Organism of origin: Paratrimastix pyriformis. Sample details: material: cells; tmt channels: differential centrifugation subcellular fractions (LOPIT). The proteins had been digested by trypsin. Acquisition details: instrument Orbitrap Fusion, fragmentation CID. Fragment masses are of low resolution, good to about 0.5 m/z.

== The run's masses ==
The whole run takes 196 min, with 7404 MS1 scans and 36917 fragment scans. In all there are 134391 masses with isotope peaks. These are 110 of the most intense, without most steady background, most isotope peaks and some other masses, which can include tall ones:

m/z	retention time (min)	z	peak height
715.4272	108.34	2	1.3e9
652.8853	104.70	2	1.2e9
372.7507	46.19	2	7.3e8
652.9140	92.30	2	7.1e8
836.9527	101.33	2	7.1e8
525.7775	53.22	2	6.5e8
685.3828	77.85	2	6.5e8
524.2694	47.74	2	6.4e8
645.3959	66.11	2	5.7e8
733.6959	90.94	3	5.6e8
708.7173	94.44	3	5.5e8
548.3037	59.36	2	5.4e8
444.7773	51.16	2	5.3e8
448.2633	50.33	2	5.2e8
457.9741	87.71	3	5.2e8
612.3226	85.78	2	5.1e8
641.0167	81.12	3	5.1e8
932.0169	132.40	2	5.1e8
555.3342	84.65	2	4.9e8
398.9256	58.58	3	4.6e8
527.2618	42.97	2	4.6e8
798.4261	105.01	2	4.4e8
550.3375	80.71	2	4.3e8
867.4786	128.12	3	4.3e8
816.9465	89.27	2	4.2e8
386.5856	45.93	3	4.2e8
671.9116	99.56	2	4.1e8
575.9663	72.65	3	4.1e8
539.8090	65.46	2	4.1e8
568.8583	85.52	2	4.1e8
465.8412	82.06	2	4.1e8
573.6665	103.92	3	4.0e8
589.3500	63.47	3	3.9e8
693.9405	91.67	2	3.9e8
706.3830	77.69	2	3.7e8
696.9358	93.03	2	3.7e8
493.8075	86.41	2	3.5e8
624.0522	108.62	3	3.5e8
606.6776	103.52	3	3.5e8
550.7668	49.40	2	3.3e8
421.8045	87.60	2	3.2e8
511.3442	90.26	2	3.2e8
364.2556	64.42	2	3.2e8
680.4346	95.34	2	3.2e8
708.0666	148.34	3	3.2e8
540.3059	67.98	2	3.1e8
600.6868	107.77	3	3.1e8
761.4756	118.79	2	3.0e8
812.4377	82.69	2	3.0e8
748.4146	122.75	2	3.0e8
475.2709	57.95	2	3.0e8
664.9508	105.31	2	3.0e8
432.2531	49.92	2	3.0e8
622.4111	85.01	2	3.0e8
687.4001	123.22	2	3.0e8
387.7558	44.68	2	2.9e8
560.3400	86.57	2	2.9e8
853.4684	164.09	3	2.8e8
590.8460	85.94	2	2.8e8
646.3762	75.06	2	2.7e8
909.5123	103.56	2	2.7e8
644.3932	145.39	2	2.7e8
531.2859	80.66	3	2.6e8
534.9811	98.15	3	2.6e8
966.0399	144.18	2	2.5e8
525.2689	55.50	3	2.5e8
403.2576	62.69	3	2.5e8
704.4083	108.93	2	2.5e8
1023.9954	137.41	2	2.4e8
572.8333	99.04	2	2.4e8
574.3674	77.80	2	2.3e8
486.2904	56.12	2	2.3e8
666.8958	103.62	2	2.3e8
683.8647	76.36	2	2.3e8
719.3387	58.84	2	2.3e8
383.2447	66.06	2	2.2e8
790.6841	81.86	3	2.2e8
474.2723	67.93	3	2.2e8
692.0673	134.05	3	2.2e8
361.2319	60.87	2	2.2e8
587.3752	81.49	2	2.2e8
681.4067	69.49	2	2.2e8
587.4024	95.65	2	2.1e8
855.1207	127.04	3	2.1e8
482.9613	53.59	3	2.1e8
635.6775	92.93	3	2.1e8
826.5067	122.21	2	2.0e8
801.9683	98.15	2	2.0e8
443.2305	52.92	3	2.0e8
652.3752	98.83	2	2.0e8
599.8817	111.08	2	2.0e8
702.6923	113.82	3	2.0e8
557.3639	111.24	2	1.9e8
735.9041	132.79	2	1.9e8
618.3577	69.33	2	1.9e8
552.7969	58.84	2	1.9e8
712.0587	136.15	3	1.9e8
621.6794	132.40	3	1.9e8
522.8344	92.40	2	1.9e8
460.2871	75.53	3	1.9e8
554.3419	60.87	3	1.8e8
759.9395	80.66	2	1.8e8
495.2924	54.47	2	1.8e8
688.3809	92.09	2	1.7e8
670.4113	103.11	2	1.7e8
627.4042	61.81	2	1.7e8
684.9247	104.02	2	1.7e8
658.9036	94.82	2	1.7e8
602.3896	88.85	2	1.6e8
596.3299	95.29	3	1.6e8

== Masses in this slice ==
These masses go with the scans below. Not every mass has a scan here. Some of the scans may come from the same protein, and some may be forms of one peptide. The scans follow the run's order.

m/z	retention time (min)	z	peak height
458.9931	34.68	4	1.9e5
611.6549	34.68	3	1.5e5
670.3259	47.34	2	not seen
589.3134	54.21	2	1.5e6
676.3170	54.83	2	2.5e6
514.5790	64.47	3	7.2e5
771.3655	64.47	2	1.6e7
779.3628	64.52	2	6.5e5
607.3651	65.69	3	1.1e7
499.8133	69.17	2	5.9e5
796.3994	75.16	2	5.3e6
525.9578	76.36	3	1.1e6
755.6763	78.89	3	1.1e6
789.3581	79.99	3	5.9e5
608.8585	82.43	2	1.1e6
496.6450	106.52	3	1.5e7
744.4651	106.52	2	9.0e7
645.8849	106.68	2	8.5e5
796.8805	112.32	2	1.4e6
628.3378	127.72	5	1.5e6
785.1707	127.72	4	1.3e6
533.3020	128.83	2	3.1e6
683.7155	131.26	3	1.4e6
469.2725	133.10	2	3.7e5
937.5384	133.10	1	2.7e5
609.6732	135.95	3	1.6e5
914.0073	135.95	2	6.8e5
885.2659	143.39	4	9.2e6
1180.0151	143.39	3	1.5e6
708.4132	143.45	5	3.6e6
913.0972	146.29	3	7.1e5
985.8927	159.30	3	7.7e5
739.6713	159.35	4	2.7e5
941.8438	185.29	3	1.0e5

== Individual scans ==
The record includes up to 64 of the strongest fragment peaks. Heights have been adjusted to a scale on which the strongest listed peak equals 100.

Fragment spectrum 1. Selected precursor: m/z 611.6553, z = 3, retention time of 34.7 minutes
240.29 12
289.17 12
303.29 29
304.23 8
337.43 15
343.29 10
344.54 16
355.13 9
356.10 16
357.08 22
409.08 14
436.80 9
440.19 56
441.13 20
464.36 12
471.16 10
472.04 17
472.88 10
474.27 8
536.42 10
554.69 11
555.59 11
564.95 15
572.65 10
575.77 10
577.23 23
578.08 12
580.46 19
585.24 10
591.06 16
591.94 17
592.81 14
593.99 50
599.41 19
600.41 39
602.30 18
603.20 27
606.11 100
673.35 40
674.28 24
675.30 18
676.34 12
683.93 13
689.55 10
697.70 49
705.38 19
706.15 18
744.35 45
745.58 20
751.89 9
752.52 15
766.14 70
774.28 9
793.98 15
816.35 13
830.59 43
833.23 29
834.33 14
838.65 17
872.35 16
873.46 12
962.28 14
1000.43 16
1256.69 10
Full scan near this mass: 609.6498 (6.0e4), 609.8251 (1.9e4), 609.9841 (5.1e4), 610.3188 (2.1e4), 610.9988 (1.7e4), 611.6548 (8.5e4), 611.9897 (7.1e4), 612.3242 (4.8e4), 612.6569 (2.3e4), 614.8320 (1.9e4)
First choice: (tmt)-IQMAAQQQQHHQR
Confidence: secure
From: G2/mitotic-specific cyclin-B (PAPYR_103, A0ABQ8UVI8)
Peak assignments: y4^2+ = 289.17, b1 = 343.29, b6^2+ = 436.80, y3 = 440.19, y3 isotope = 441.13, b8^2+ = 564.95, y4 = 577.23, y4 isotope = 578.08, b3-17 = 585.24, b3 = 602.30, b4 = 673.35, b10^2+ = 697.70, y5 = 705.38, b5 = 744.35, b11^2+ = 766.14, y6-17 = 816.35, b6 = 872.35, b7 = 1000.43, b9 = 1256.69

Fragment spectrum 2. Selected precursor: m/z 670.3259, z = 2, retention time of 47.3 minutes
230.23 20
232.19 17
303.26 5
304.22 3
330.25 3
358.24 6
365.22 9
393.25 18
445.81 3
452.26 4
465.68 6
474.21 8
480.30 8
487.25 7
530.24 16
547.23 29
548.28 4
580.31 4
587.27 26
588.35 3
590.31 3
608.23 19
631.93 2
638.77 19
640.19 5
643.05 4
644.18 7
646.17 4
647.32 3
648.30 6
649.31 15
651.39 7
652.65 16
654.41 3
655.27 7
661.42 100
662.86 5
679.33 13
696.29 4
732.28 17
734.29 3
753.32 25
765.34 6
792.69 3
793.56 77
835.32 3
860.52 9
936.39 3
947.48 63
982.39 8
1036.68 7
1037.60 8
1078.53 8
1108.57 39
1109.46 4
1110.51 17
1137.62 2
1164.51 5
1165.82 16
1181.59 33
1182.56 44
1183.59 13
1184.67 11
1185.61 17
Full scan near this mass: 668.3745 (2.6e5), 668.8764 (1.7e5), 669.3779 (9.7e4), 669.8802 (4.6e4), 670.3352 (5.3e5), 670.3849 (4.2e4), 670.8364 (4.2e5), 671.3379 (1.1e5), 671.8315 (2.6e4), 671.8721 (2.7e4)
First choice: (tmt)-QGGDFTTGDGR
Confidence: secure
From: peptidylprolyl isomerase (PAPYR_6944, A0ABQ8UJG5)
Peak assignments: y2 = 232.19, b1 = 358.24, y5-18 = 487.25, b4 = 587.27, p-18^2+ = 661.42, b5 = 734.29, y7 = 753.32, b6 = 835.32, b7 = 936.39, y10 = 982.39, b9 = 1108.57, b9 isotope = 1109.46, a10 = 1137.62, b10 = 1165.82

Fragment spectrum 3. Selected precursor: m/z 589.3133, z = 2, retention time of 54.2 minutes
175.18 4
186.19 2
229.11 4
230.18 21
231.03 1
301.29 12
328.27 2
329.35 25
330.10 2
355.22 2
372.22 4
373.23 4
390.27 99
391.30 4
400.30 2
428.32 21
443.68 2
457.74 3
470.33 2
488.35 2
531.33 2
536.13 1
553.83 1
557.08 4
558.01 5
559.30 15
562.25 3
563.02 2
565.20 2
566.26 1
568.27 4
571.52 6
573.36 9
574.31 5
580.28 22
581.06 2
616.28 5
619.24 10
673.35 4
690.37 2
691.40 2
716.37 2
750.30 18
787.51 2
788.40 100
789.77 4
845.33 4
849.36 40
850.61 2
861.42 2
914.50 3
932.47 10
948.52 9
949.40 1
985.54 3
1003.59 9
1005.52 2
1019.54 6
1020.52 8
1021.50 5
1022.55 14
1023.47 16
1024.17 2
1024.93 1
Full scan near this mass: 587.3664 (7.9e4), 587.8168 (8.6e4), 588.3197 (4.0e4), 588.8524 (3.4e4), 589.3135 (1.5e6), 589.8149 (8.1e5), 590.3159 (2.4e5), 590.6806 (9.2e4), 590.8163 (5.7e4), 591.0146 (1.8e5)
First choice: (tmt)-VVMGGDGSAR
Confidence: secure
From: RNA helicase (PAPYR_24, A0ABQ8UVD2)
Peak assignments: y1 = 175.18, y2-17 = 229.11, a1 or y7-18^2+ = 301.29, b1 = 329.35, y4-18 = 372.22, y4-17 = 373.23, y4 = 390.27, y4 isotope = 391.30, a2 = 400.30, b2 = 428.32, a3 = 531.33, b3 = 559.30, y6 = 562.25, p-18^2+ = 580.28, b4 = 616.28, y7 = 619.24, b5 = 673.35, y8 = 750.30, b6 = 788.40, b7 = 845.33, y9 = 849.36, b8-18 = 914.50, b8 = 932.47, b9-18 = 985.54, b9 = 1003.59

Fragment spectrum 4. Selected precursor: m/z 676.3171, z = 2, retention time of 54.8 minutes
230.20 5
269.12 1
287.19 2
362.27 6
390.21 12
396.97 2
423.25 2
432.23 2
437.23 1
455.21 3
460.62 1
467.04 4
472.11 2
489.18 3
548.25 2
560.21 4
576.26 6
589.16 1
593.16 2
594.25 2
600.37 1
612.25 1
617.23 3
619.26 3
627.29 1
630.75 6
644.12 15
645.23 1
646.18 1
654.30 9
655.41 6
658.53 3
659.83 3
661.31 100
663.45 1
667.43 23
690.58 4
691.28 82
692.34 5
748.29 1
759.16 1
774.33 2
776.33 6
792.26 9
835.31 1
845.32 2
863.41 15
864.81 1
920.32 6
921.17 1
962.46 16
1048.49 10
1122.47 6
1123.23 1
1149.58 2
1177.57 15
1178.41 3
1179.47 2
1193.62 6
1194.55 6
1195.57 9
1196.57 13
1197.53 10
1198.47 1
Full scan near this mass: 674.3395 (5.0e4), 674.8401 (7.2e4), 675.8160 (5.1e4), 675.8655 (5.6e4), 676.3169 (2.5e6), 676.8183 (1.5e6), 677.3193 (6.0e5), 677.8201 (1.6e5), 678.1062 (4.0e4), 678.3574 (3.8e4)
First choice: (tmt)-C(cam)WDTAGQER
Confidence: secure
From: GTP-binding nuclear protein (PAPYR_169, A0ABQ8UYU6)
Peak assignments: a1 = 362.27, b1 = 390.21, y3 = 432.23, y4 = 489.18, a2 = 548.25, y5 = 560.21, b2 = 576.26, y6 = 661.31, p-18^2+ = 667.43, b3 = 691.28, b3 isotope = 692.34, y7 = 776.33, b4 = 792.26, b5 = 863.41, b6 = 920.32, b6 isotope = 921.17, y8 = 962.46, b7 = 1048.49, b8 = 1177.57, b8 isotope = 1178.41

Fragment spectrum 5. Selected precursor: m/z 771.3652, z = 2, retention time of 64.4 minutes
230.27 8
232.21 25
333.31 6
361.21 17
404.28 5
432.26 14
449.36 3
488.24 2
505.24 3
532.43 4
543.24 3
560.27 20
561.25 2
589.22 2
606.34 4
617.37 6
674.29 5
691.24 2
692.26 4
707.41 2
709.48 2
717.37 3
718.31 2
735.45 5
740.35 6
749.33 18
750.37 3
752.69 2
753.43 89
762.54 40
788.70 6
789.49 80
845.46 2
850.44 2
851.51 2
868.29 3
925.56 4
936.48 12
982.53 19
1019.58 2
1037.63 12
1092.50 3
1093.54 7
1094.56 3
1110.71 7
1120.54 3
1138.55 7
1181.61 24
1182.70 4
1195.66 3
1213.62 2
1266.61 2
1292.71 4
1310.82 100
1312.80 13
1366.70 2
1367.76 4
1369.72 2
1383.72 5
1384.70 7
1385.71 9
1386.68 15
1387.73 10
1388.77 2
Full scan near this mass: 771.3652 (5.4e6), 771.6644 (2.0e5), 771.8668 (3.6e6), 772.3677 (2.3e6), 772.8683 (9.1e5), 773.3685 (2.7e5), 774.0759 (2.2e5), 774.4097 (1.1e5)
Compared with scan 2, the neutral mass is about 202.08 Da heavier. The peaks in common include scan 2's y2, y7 and y10. Moved by the same mass: scan 2's b1 to 560.27 (b3 here), b4 to 789.49 (b6 here), b5 to 936.48 (b7 here), b6 to 1037.63 (b8 here), b7 to 1138.55 (b9 here).
First choice: (tmt)-MAQGGDFTTGDGR
Confidence: secure
From: peptidylprolyl isomerase (PAPYR_6944, A0ABQ8UJG5)
Peak assignments: y2 = 232.21, a1 = 333.31, b1 = 361.21, b2 = 432.26, y5-17 = 488.24, y5 = 505.24, a3 = 532.43, b3-17 = 543.24, b3 = 560.27, b3 isotope = 561.25, y6 = 606.34, b4 = 617.37, b5 = 674.29, y7-18 = 735.45, y7 = 753.43, p-18^2+ = 762.54, b6 = 789.49, y8-18 = 850.44, y9 = 925.56, b7 = 936.48, y10 = 982.53, b8-18 = 1019.58, b8 = 1037.63, y11-18 = 1092.50, y11-17 = 1093.54, y11-17 isotope = 1094.56, b9-18 = 1120.54, b9 = 1138.55, y12 = 1181.61, y12 isotope = 1182.70, b10 = 1195.66, b11-18 = 1292.71, b11 = 1310.82, b12 = 1367.76

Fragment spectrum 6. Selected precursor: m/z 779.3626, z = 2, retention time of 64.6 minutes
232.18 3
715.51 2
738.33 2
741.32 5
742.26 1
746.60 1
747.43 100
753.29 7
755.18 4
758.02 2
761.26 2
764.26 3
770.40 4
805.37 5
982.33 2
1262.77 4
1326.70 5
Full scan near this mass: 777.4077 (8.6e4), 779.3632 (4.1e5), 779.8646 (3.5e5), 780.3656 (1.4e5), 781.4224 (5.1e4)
Compared with scan 5, this peptide measures about 15.99 Da heavier. Shared peaks include scan 5's y2 and y7. Moved by the same mass: scan 5's b6 to 805.37, b11 to 1326.70.
First choice: (tmt)-M(ox)AQGGDFTTGDGR
Confidence: probable
From: peptidylprolyl isomerase (PAPYR_6944, A0ABQ8UJG5)
Peak assignments: y2 = 232.18, y7 = 753.29, p-18^2+ = 770.40, b6 = 805.37, b11 = 1326.70

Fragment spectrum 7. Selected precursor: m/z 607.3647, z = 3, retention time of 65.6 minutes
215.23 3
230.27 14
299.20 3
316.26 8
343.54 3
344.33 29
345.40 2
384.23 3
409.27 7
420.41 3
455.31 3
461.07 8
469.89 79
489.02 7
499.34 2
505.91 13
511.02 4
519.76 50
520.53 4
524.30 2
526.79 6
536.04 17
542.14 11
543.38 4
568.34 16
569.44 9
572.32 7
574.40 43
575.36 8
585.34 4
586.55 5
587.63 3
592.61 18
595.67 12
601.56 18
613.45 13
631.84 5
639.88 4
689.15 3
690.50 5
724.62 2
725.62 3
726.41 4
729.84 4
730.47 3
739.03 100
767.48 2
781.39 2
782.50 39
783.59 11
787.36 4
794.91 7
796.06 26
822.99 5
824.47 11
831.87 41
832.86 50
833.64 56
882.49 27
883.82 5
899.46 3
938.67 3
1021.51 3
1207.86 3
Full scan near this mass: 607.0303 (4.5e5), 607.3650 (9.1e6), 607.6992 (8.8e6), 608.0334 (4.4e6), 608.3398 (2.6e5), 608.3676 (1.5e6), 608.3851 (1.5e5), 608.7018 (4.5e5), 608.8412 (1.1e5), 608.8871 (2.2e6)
First choice: (tmt)-NPTAPGDRPIK(tmt)PV
Confidence: secure
From: peptidylprolyl isomerase (PAPYR_6944, A0ABQ8UJG5)
Peak assignments: y2 = 215.23, a1 = 316.26, b1 = 344.33, b6^2+ = 384.23, y6^2+ = 469.89, b8^2+ = 519.76, b3-18 = 524.30, b11^3+ = 536.04, b3 = 542.14, b9^2+ = 568.34, y3 = 572.32, p-18^3+ = 601.56, b4 = 613.45, y10^2+ = 639.88, y11^2+ = 690.50, y12^2+ = 739.03, b6 = 767.48, y5 = 782.50, y5 isotope = 783.59, b7 = 882.49, y6 = 938.67, y9 = 1207.86

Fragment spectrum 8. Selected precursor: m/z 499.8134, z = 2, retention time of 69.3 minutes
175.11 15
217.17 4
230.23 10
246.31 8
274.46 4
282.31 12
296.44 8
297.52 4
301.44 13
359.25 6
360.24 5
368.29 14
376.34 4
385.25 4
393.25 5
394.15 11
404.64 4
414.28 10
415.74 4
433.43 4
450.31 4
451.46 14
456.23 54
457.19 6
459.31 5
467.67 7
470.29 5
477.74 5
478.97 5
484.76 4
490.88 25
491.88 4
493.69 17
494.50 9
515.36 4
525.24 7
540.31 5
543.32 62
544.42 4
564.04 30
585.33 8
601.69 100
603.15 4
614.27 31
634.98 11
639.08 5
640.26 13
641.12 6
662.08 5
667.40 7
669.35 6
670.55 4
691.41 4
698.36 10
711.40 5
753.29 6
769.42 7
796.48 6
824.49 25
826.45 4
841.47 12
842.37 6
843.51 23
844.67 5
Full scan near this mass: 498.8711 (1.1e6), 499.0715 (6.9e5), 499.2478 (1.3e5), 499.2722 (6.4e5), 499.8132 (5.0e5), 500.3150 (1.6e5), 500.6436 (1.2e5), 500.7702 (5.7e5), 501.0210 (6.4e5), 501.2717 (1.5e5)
First choice: (tmt)-EPALLAR
Confidence: outside chance
Runners-up: (tmt)-PEALLAR [outside chance]; (tmt)-EPILAAR [outside chance]
From: peptidylprolyl isomerase (PAPYR_6944, A0ABQ8UJG5), if the peptide is right
Peak assignments (first sequence): y1 = 175.11, b2 = 456.23, b2 isotope = 457.19, p-18^2+ = 490.88, y5 = 543.32, y5 isotope = 544.42, b4 or y6 = 640.26, a6 = 796.48, b6 = 824.49

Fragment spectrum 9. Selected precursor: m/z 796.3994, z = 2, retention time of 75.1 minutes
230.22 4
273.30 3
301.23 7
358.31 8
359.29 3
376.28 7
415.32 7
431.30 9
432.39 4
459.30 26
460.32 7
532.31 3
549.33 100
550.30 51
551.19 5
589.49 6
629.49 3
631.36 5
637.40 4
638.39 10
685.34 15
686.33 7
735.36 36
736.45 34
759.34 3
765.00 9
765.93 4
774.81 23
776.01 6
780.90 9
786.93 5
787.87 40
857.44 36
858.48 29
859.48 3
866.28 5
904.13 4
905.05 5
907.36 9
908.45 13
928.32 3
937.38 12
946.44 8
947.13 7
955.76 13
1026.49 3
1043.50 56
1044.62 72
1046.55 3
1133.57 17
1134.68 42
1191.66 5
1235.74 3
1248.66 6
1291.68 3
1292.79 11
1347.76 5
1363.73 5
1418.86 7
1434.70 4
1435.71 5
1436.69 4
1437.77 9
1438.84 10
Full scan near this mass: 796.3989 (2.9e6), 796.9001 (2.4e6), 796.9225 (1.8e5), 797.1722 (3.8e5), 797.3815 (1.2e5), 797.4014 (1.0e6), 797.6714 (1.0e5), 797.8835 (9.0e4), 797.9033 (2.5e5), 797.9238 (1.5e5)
First choice: (tmt)-AGTPEGDADFGVAR
Confidence: secure
From: RNA helicase (PAPYR_24, A0ABQ8UVD2)
Peak assignments: a1 = 273.30, b1 = 301.23, b2 = 358.31, a3 = 431.30, b3 = 459.30, b3 isotope = 460.32, y5-17 = 532.31, y5 = 549.33, b5 = 685.34, b5 isotope = 686.33, y7 = 735.36, p-18^2+ = 787.87, b7 = 857.44, y9 = 907.36, b9-17 = 1026.49, b9 = 1043.50, y11 = 1133.57, y13 = 1291.68

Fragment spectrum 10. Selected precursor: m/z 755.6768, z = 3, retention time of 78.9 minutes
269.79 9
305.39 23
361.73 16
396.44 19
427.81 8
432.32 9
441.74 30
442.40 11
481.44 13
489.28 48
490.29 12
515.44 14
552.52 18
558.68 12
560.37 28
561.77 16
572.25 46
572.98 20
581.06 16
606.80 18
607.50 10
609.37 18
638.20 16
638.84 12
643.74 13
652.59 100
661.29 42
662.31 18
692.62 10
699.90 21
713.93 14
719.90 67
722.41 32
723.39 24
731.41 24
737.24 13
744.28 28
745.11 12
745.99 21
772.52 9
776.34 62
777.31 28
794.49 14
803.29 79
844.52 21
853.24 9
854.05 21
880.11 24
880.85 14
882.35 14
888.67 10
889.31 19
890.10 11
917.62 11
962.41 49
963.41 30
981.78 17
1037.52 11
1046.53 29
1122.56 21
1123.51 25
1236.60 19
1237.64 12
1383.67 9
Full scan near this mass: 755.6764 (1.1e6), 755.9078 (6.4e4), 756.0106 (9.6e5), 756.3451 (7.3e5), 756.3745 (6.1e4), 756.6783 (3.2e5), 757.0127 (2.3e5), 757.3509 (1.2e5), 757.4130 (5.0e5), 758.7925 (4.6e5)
Relative to scan 4, the neutral mass is about 913.39 Da heavier. Recurring here: that scan's y3, y4, y5, y6, y7 and y8.
First choice: (tmt)-NHGAIC(cam)FNC(cam)WDTAGQER
Confidence: secure
From: GTP-binding nuclear protein (PAPYR_169, A0ABQ8UYU6)
Peak assignments: b3^2+ = 269.79, b4^2+ = 305.39, b5^2+ = 361.73, y3 = 432.32, b6^2+ = 441.74, y4 = 489.28, y4 isotope = 490.29, b7^2+ = 515.44, y5 = 560.37, y9^2+ = 561.77, b8^2+ = 572.25, b4 = 609.37, b9^2+ = 652.59, y6 = 661.29, y6 isotope = 662.31, y11^2+ = 692.62, b5 = 722.41, y12^2+ = 772.52, y7 = 776.34, y7 isotope = 777.31, b11^2+ = 803.29, b12-18^2+ = 844.52, b12^2+ = 853.24, b13-18^2+ = 880.11, b6 = 882.35, b14^2+ = 917.62, y8 = 962.41, y8 isotope = 963.41, y9 = 1122.56, y10 = 1236.60, y10 isotope = 1237.64, y11 = 1383.67

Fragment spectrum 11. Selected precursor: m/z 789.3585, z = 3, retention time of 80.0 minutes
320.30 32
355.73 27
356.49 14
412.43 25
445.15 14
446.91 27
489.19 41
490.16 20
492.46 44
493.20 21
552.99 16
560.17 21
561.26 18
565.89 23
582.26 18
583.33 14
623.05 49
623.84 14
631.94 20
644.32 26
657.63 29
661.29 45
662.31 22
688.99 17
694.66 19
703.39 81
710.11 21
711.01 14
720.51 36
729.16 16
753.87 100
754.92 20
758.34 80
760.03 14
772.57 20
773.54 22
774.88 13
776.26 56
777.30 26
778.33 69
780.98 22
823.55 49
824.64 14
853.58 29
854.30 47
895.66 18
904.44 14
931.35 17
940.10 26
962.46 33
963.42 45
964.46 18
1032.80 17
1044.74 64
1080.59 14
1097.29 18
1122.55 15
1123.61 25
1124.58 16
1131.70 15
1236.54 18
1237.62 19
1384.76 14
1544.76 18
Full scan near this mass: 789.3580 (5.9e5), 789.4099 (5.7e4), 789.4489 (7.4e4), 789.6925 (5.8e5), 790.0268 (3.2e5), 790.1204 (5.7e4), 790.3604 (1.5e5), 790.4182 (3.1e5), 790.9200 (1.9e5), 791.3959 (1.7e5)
Relative to scan 10, the neutral mass is about 101.05 Da heavier. Recurring here: that scan's y4, y5, y6, y7, y8, y9, y10 and y12^2+. Shifted by that mass, divided by the ion's charge: scan 10's b3^2+ to 320.30 (b4^2+ here), b4^2+ to 355.73 (b5^2+ here), b5 to 823.55 (b6 here), b5^2+ to 412.43 (b6^2+ here), b6^2+ to 492.46 (b7^2+ here).
First choice: (tmt)-TNHGAIC(cam)FNC(cam)WDTAGQER
Confidence: secure
From: GTP-binding nuclear protein (PAPYR_169, A0ABQ8UYU6)
Peak assignments: b4^2+ = 320.30, b5^2+ = 355.73, b6^2+ = 412.43, b2 = 445.15, y4 = 489.19, b7^2+ = 492.46, y5 = 560.17, b8^2+ = 565.89, b3 = 582.26, b9^2+ = 623.05, y6-17 = 644.32, y6 = 661.29, y6 isotope = 662.31, y12^2+ = 772.57, y7 = 776.26, y7 isotope = 777.30, b6 = 823.55, b6 isotope = 824.64, b12^2+ = 853.58, y8 = 962.46, y9 = 1122.55, y10 = 1236.54

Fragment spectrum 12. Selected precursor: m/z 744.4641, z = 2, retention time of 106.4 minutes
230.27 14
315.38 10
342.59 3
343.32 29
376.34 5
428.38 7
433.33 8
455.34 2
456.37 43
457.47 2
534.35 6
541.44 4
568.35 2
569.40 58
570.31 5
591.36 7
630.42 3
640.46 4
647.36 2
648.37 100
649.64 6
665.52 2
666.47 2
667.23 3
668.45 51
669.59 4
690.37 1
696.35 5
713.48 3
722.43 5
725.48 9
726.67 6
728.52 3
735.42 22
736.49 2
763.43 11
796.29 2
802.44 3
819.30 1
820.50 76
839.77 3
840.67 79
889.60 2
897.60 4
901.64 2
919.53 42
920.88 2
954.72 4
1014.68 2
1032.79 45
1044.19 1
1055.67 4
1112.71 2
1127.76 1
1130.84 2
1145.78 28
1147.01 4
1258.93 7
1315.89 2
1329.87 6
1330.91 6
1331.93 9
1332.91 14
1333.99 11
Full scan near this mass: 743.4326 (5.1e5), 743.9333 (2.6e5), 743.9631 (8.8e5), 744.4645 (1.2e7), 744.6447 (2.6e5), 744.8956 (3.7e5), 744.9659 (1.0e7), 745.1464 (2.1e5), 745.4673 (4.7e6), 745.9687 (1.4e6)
First choice: (tmt)-LILVGDGGTGK(tmt)
Confidence: secure
From: GTP-binding nuclear protein (PAPYR_169, A0ABQ8UYU6)
Peak assignments: a1 = 315.38, b1 = 343.32, y1 = 376.34, a2 = 428.38, y2 = 433.33, b2 = 456.37, b2 isotope = 457.47, y3 = 534.35, a3 = 541.44, b3 = 569.40, b3 isotope = 570.31, y4 = 591.36, y5-18 = 630.42, a4 = 640.46, y5 = 648.37, b4 = 668.45, b4 isotope = 669.59, b5 = 725.48, p-18^2+ = 735.42, y6 = 763.43, y7-18 = 802.44, y7 = 820.50, b6 = 840.67, b7 = 897.60, y8 = 919.53, b8 = 954.72, y9-18 = 1014.68, y9 = 1032.79, b9 = 1055.67, b10 = 1112.71, y10 = 1145.78

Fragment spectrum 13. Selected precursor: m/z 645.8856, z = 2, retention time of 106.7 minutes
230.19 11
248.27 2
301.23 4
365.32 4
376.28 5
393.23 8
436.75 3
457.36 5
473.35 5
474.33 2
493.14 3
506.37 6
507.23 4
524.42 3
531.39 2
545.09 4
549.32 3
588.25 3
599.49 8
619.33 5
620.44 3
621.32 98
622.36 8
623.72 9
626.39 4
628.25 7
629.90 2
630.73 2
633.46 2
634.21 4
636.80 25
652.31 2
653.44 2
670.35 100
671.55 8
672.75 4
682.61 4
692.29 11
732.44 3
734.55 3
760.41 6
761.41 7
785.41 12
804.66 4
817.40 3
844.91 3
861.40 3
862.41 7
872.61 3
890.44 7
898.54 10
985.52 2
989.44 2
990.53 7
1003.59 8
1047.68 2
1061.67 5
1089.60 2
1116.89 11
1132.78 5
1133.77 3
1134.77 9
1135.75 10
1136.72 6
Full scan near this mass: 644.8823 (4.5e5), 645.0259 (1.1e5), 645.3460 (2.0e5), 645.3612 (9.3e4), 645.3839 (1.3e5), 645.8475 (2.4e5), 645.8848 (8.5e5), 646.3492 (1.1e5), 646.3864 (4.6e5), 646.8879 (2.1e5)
First choice: (tmt)-YLDAPTILR
Confidence: secure
From: Zinc finger Sec23/Sec24-type domain-containing protein (PAPYR_10140, A0ABQ8UBK7)
Peak assignments: a1 = 365.32, b1 = 393.23, b2 = 506.37, y5 = 599.49, b3 = 621.32, b3 isotope = 622.36, p-18^2+ = 636.80, y6-17 = 653.44, y6 = 670.35, b4 = 692.29, a5 = 761.41, y7 = 785.41, b6 = 890.44, y8 = 898.54, b7-18 = 985.52, b7 = 1003.59

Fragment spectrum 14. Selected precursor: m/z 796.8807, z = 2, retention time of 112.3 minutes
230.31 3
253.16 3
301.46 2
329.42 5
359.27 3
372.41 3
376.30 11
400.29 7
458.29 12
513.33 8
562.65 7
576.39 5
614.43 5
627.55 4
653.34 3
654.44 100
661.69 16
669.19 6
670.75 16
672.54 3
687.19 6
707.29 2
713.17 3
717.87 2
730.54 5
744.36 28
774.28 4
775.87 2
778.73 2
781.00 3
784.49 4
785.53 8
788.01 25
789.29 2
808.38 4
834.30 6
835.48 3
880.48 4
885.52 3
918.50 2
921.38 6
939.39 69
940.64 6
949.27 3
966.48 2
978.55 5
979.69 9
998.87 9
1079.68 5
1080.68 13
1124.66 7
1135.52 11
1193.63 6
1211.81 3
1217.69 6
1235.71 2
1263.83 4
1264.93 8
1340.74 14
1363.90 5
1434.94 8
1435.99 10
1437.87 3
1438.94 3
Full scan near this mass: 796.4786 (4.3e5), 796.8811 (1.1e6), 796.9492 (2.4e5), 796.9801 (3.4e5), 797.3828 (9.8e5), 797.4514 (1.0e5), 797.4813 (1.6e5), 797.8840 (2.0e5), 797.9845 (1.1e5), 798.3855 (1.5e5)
First choice: (tmt)-EVPVPEDESEFS
Confidence: secure
From: GTP-binding nuclear protein (PAPYR_169, A0ABQ8UYU6)
Peak assignments: y2 = 253.16, b1 = 359.27, b2 = 458.29, b4 = 654.44, p-18^2+ = 788.01, b6 = 880.48, y8-18 = 921.38, y8 = 939.39, b8 = 1124.66, y10 = 1135.52, b9-18 = 1193.63, b10 = 1340.74

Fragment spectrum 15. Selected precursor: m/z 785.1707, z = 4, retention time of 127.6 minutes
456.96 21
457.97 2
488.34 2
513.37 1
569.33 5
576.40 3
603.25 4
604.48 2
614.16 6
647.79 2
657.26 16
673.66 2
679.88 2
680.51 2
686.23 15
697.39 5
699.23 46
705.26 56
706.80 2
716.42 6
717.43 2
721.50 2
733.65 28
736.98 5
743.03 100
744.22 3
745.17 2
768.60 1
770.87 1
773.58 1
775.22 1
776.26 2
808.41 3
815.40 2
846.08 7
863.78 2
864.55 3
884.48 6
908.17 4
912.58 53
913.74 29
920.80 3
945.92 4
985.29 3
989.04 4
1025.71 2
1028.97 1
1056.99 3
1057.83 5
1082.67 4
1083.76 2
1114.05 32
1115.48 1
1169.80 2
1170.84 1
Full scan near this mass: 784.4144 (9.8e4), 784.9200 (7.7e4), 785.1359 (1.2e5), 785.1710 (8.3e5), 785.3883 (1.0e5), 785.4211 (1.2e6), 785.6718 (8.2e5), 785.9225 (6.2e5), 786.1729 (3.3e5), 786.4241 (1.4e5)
First choice: (tmt)-ATPHLDGHHVVFGELESGLPVLDAIER
Confidence: secure
From: peptidylprolyl isomerase (PAPYR_6944, A0ABQ8UJG5)
Peak assignments: y8^2+ = 456.96, y5 = 603.25, b16^3+ = 657.26, b17^3+ = 686.23, b18^3+ = 705.26, y6 = 716.42, y6 isotope = 717.43, b19^3+ = 743.03, b6 = 864.55, y8 = 912.58, y8 isotope = 913.74, b15^2+ = 920.80, b16^2+ = 985.29, b18^2+ = 1056.99, y10 = 1082.67, y10 isotope = 1083.76, b19^2+ = 1114.05

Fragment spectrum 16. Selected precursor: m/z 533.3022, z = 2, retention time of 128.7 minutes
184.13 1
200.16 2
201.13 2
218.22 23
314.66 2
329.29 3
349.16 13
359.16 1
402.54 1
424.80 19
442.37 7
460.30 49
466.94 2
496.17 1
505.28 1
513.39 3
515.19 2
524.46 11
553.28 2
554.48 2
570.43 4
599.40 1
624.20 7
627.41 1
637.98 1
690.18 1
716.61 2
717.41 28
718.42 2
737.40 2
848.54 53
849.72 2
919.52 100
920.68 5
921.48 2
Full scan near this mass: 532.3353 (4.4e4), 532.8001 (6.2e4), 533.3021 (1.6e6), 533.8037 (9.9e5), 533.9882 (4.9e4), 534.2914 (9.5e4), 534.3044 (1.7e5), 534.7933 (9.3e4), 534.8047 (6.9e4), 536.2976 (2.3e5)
First choice: (tmt)-VIAGFMAQ
Confidence: secure
From: peptidylprolyl isomerase (PAPYR_6944, A0ABQ8UJG5)
Peak assignments: y2-17 = 201.13, y2 = 218.22, b1 = 329.29, y3 = 349.16, b2 = 442.37, b3 = 513.39, p-18^2+ = 524.46, y5 = 553.28, b4 = 570.43, y6 = 624.20, b5 = 717.41, b5 isotope = 718.42, b6 = 848.54, b6 isotope = 849.72, b7 = 919.52, b7 isotope = 920.68

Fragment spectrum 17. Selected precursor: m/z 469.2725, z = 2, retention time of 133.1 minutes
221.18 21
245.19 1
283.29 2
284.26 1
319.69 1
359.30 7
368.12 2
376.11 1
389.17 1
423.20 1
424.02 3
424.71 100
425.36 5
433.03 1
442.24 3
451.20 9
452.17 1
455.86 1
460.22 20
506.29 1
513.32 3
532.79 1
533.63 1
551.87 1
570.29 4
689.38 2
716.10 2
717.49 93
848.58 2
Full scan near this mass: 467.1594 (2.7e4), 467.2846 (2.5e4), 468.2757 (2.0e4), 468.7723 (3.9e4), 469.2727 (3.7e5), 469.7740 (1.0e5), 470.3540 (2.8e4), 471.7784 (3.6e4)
Against scan 16, this peptide measures about 128.06 Da lighter. Recurring here: scan 16's b2, b3, b4, b5 and b6. Moved by the same mass: that scan's y3 to 221.18 (y2 here).
First choice: (tmt)-VIAGFMA
Confidence: secure
From: peptidylprolyl isomerase (PAPYR_6944, A0ABQ8UJG5)
Peak assignments: y2 = 221.18, b2 = 442.24, p-18^2+ = 460.22, b3 = 513.32, b4 = 570.29, b5 = 717.49, b6 = 848.58

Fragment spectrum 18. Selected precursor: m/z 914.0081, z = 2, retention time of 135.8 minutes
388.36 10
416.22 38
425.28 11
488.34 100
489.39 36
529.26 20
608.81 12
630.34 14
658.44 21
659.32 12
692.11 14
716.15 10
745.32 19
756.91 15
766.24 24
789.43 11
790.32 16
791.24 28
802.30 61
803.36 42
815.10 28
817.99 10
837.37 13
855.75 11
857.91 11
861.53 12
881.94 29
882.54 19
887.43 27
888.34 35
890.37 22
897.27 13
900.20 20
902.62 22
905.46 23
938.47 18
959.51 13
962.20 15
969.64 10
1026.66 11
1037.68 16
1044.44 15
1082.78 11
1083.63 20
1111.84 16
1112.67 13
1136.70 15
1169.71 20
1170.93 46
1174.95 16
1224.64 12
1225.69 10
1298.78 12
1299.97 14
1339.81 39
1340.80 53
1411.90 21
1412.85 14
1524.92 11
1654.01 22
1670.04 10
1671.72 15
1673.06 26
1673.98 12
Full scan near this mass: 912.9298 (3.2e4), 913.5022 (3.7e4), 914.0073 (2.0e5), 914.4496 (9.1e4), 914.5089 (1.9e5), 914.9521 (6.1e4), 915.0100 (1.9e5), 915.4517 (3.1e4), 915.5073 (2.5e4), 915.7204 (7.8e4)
First choice: (tmt)-GELESGLPVLDAIER
Confidence: secure
From: peptidylprolyl isomerase (PAPYR_6944, A0ABQ8UJG5)
Peak assignments: a2 = 388.36, b2 = 416.22, y4 = 488.34, y4 isotope = 489.39, b3 = 529.26, a4 = 630.34, b4 = 658.44, b5 = 745.32, b6 = 802.30, y10 = 1082.78, b9 = 1111.84, b9 isotope = 1112.67, y11 = 1169.71, b10 = 1224.64, b10 isotope = 1225.69, y12 = 1298.78, b11 = 1339.81, y13 = 1411.90, y13 isotope = 1412.85

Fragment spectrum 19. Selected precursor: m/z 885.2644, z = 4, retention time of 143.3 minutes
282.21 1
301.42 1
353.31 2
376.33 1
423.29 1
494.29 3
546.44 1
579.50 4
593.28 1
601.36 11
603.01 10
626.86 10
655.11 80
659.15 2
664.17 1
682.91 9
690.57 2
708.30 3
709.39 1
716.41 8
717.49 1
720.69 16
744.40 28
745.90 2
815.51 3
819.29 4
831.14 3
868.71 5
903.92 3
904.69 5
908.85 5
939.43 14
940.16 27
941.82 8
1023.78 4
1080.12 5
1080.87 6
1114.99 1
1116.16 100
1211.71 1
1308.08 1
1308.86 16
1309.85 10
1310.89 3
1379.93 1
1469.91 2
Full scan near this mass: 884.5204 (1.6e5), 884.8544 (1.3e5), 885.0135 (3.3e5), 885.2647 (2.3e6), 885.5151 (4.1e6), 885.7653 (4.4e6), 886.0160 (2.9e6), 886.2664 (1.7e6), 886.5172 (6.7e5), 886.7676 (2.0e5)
First choice: (tmt)-K(tmt)LIGDNNLYFVAAPALAPPEVAVDPQK(tmt)
Confidence: secure
From: GTP-binding nuclear protein (PAPYR_169, A0ABQ8UYU6)
Peak assignments: y1 = 376.33, y3 = 601.36, y10^2+ = 655.11, y11^2+ = 690.57, y4 = 716.41, y4 isotope = 717.49, y5 = 815.51, b10^2+ = 819.29, y14^2+ = 831.14, b12^2+ = 903.92, b13^2+ = 939.43, b15^2+ = 1023.78, b16^2+ = 1080.12, y9 = 1211.71, y10 or b8-18 = 1308.86

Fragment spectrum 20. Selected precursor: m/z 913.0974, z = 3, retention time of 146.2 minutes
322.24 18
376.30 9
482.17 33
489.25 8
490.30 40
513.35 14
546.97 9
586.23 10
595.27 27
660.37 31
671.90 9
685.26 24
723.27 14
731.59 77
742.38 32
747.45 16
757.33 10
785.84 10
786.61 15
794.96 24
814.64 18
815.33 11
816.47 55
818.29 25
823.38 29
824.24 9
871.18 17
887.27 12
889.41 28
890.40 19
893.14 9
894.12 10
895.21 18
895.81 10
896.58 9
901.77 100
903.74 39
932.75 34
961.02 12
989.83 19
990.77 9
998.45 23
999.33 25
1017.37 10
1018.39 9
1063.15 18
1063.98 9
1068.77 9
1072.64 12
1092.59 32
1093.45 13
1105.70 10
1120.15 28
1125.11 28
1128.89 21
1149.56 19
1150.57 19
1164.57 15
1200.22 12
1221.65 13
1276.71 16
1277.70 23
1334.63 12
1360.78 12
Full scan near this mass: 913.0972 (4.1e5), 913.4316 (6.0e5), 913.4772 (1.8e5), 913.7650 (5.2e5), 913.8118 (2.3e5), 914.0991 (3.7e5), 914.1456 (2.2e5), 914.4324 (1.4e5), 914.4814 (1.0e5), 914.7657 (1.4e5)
First choice: (tmt)-GILSM(ox)ANC(cam)GPNTNGSQ(deam)FFLC(cam)FR
Confidence: uncertain
Runners-up: (tmt)-GILSM(ox)ANC(cam)GPNTN(deam)GSQFFLC(cam)FR [uncertain]
These differ only in where the modification sits.
From: peptidylprolyl isomerase (PAPYR_6944, A0ABQ8UJG5)
Peak assignments (first sequence): y2 = 322.24, y3 = 482.17, b3 = 513.35, y4 = 595.27, b11-18^2+ = 671.90, b12^2+ = 731.59, y5 = 742.38, b5 = 747.45, y13^2+ = 794.96, y14^2+ = 823.38, y6 = 889.41, y6 isotope = 890.40, y15^2+ = 903.74, b17^2+ = 998.45, b18-18^2+ = 1063.15, b8 = 1092.59, b8 isotope = 1093.45, b9 = 1149.56, y10 = 1276.71, b11 = 1360.78

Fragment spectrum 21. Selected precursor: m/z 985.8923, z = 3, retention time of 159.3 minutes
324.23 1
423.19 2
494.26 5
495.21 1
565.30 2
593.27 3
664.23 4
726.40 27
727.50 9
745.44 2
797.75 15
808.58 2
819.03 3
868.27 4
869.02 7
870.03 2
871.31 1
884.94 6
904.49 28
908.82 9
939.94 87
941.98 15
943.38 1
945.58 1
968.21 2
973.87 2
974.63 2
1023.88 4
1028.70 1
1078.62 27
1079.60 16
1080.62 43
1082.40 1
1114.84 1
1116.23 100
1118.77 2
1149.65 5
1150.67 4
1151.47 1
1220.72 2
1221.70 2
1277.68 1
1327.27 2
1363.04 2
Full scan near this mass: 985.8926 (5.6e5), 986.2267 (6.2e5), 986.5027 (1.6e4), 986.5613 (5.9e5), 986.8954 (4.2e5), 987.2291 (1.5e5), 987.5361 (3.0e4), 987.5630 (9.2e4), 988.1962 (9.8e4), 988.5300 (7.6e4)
First choice: (tmt)-K(tmt)LIGDNNLYFVAAPALAPPEVAVD
Confidence: probable
From: GTP-binding nuclear protein (PAPYR_169, A0ABQ8UYU6)
Peak assignments: b8^2+ = 664.23, y7 = 726.40, y7 isotope = 727.50, b9^2+ = 745.44, b10^2+ = 819.03, b12^2+ = 904.49, b13^2+ = 939.94, b15^2+ = 1023.88, y11 = 1078.62, y11 isotope = 1079.60, b16^2+ = 1080.62, y12 = 1149.65, y12 isotope = 1150.67, y13 = 1220.72, y13 isotope = 1221.70

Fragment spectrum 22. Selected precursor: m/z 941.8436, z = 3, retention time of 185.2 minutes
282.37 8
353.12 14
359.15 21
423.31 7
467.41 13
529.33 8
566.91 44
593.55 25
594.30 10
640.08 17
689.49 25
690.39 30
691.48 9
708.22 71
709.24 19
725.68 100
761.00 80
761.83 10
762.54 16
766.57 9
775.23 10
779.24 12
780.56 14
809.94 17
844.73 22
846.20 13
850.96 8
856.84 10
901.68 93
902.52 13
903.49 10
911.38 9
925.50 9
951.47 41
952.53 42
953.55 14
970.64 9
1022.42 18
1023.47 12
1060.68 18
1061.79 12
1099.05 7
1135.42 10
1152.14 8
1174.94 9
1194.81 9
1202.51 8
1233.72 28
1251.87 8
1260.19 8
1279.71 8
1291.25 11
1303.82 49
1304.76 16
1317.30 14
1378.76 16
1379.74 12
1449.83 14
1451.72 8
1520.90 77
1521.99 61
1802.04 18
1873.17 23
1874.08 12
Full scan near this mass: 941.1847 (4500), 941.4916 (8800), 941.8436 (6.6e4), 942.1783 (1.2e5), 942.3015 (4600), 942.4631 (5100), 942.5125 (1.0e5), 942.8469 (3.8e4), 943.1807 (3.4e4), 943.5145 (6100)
First choice: (tmt)-LIGDNNLYFVAAPALAPPEVAVDPQ
Confidence: probable
From: GTP-binding nuclear protein (PAPYR_169, A0ABQ8UYU6)
Peak assignments: y3 = 359.15, y5 = 529.33, b8^2+ = 566.91, b11^2+ = 725.68, b12^2+ = 761.00, b13^2+ = 809.94, b15^2+ = 901.68, y9 = 951.47, b7-17 = 952.53, b7-17 isotope = 953.55, y10 = 1022.42, y10 isotope = 1023.47, b21-18^2+ = 1174.94, b9 = 1279.71, y13 = 1303.82, y13 isotope = 1304.76, b10 = 1378.76, b10 isotope = 1379.74, b11 = 1449.83, b12 = 1520.90, b12 isotope = 1521.99, b15 = 1802.04, b16 = 1873.17, b16 isotope = 1874.08

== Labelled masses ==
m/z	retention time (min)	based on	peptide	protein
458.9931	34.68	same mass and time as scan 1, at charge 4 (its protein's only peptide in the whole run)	(tmt)-IQMAAQQQQHHQR	G2/mitotic-specific cyclin-B (A0ABQ8UVI8) (rests on one peptide)
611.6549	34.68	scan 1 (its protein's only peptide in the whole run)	(tmt)-IQMAAQQQQHHQR	G2/mitotic-specific cyclin-B (A0ABQ8UVI8) (rests on one peptide)
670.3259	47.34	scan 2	(tmt)-QGGDFTTGDGR	peptidylprolyl isomerase (A0ABQ8UJG5)
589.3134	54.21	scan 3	(tmt)-VVMGGDGSAR	RNA helicase (A0ABQ8UVD2)
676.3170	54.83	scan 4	(tmt)-C(cam)WDTAGQER	GTP-binding nuclear protein (A0ABQ8UYU6)
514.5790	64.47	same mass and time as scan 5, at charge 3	(tmt)-MAQGGDFTTGDGR	peptidylprolyl isomerase (A0ABQ8UJG5)
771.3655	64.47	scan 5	(tmt)-MAQGGDFTTGDGR	peptidylprolyl isomerase (A0ABQ8UJG5)
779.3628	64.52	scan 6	(tmt)-M(ox)AQGGDFTTGDGR	peptidylprolyl isomerase (A0ABQ8UJG5)
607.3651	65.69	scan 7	(tmt)-NPTAPGDRPIK(tmt)PV	peptidylprolyl isomerase (A0ABQ8UJG5)
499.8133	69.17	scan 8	(tmt)-EPALLAR (only a guess)	peptidylprolyl isomerase (A0ABQ8UJG5), if the peptide is right
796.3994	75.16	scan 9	(tmt)-AGTPEGDADFGVAR	RNA helicase (A0ABQ8UVD2)
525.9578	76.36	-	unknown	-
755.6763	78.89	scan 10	(tmt)-NHGAIC(cam)FNC(cam)WDTAGQER	GTP-binding nuclear protein (A0ABQ8UYU6)
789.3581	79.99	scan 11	(tmt)-TNHGAIC(cam)FNC(cam)WDTAGQER	GTP-binding nuclear protein (A0ABQ8UYU6)
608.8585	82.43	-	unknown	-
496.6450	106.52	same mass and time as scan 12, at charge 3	(tmt)-LILVGDGGTGK(tmt)	GTP-binding nuclear protein (A0ABQ8UYU6)
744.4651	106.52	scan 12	(tmt)-LILVGDGGTGK(tmt)	GTP-binding nuclear protein (A0ABQ8UYU6)
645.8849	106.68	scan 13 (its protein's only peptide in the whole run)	(tmt)-YLDAPTILR	Zinc finger Sec23/Sec24-type domain-containing protein (A0ABQ8UBK7) (rests on one peptide)
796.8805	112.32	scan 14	(tmt)-EVPVPEDESEFS	GTP-binding nuclear protein (A0ABQ8UYU6)
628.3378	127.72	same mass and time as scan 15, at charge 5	(tmt)-ATPHLDGHHVVFGELESGLPVLDAIER	peptidylprolyl isomerase (A0ABQ8UJG5)
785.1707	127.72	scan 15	(tmt)-ATPHLDGHHVVFGELESGLPVLDAIER	peptidylprolyl isomerase (A0ABQ8UJG5)
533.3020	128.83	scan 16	(tmt)-VIAGFMAQ	peptidylprolyl isomerase (A0ABQ8UJG5)
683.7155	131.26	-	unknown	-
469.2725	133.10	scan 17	(tmt)-VIAGFMA	peptidylprolyl isomerase (A0ABQ8UJG5)
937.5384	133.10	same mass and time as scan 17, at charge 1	(tmt)-VIAGFMA	peptidylprolyl isomerase (A0ABQ8UJG5)
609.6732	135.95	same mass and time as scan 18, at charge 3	(tmt)-GELESGLPVLDAIER	peptidylprolyl isomerase (A0ABQ8UJG5)
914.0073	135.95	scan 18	(tmt)-GELESGLPVLDAIER	peptidylprolyl isomerase (A0ABQ8UJG5)
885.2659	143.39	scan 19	(tmt)-K(tmt)LIGDNNLYFVAAPALAPPEVAVDPQK(tmt)	GTP-binding nuclear protein (A0ABQ8UYU6)
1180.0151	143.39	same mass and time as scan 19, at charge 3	(tmt)-K(tmt)LIGDNNLYFVAAPALAPPEVAVDPQK(tmt)	GTP-binding nuclear protein (A0ABQ8UYU6)
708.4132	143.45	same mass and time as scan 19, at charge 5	(tmt)-K(tmt)LIGDNNLYFVAAPALAPPEVAVDPQK(tmt)	GTP-binding nuclear protein (A0ABQ8UYU6)
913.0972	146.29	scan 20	(tmt)-GILSM(ox)ANC(cam)GPNTNGSQ(deam)FFLC(cam)FR (site uncertain)	peptidylprolyl isomerase (A0ABQ8UJG5)
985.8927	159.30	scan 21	(tmt)-K(tmt)LIGDNNLYFVAAPALAPPEVAVD	GTP-binding nuclear protein (A0ABQ8UYU6)
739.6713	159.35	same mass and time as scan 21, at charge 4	(tmt)-K(tmt)LIGDNNLYFVAAPALAPPEVAVD	GTP-binding nuclear protein (A0ABQ8UYU6)
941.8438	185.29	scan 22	(tmt)-LIGDNNLYFVAAPALAPPEVAVDPQ	GTP-binding nuclear protein (A0ABQ8UYU6)

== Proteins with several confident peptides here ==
- Scans 2, 5, 6, 7, 15, 16, 17, 18 and 20: 8 peptides of peptidylprolyl isomerase (PAPYR_6944, A0ABQ8UJG5). These scans cover residues 63-80 and 103-164 of its 489 residues. Scan 8 may belong here too.
- Scans 3 and 9: 2 peptides of RNA helicase (PAPYR_24, A0ABQ8UVD2). These scans cover residues 612-625 and 808-817 of its 863 residues.
- Scans 4, 10, 11, 12, 14, 19, 21 and 22: 8 peptides of GTP-binding nuclear protein (PAPYR_169, A0ABQ8UYU6). These scans cover residues 37-47, 78-95, 191-217 and 230-241 of its 241 residues.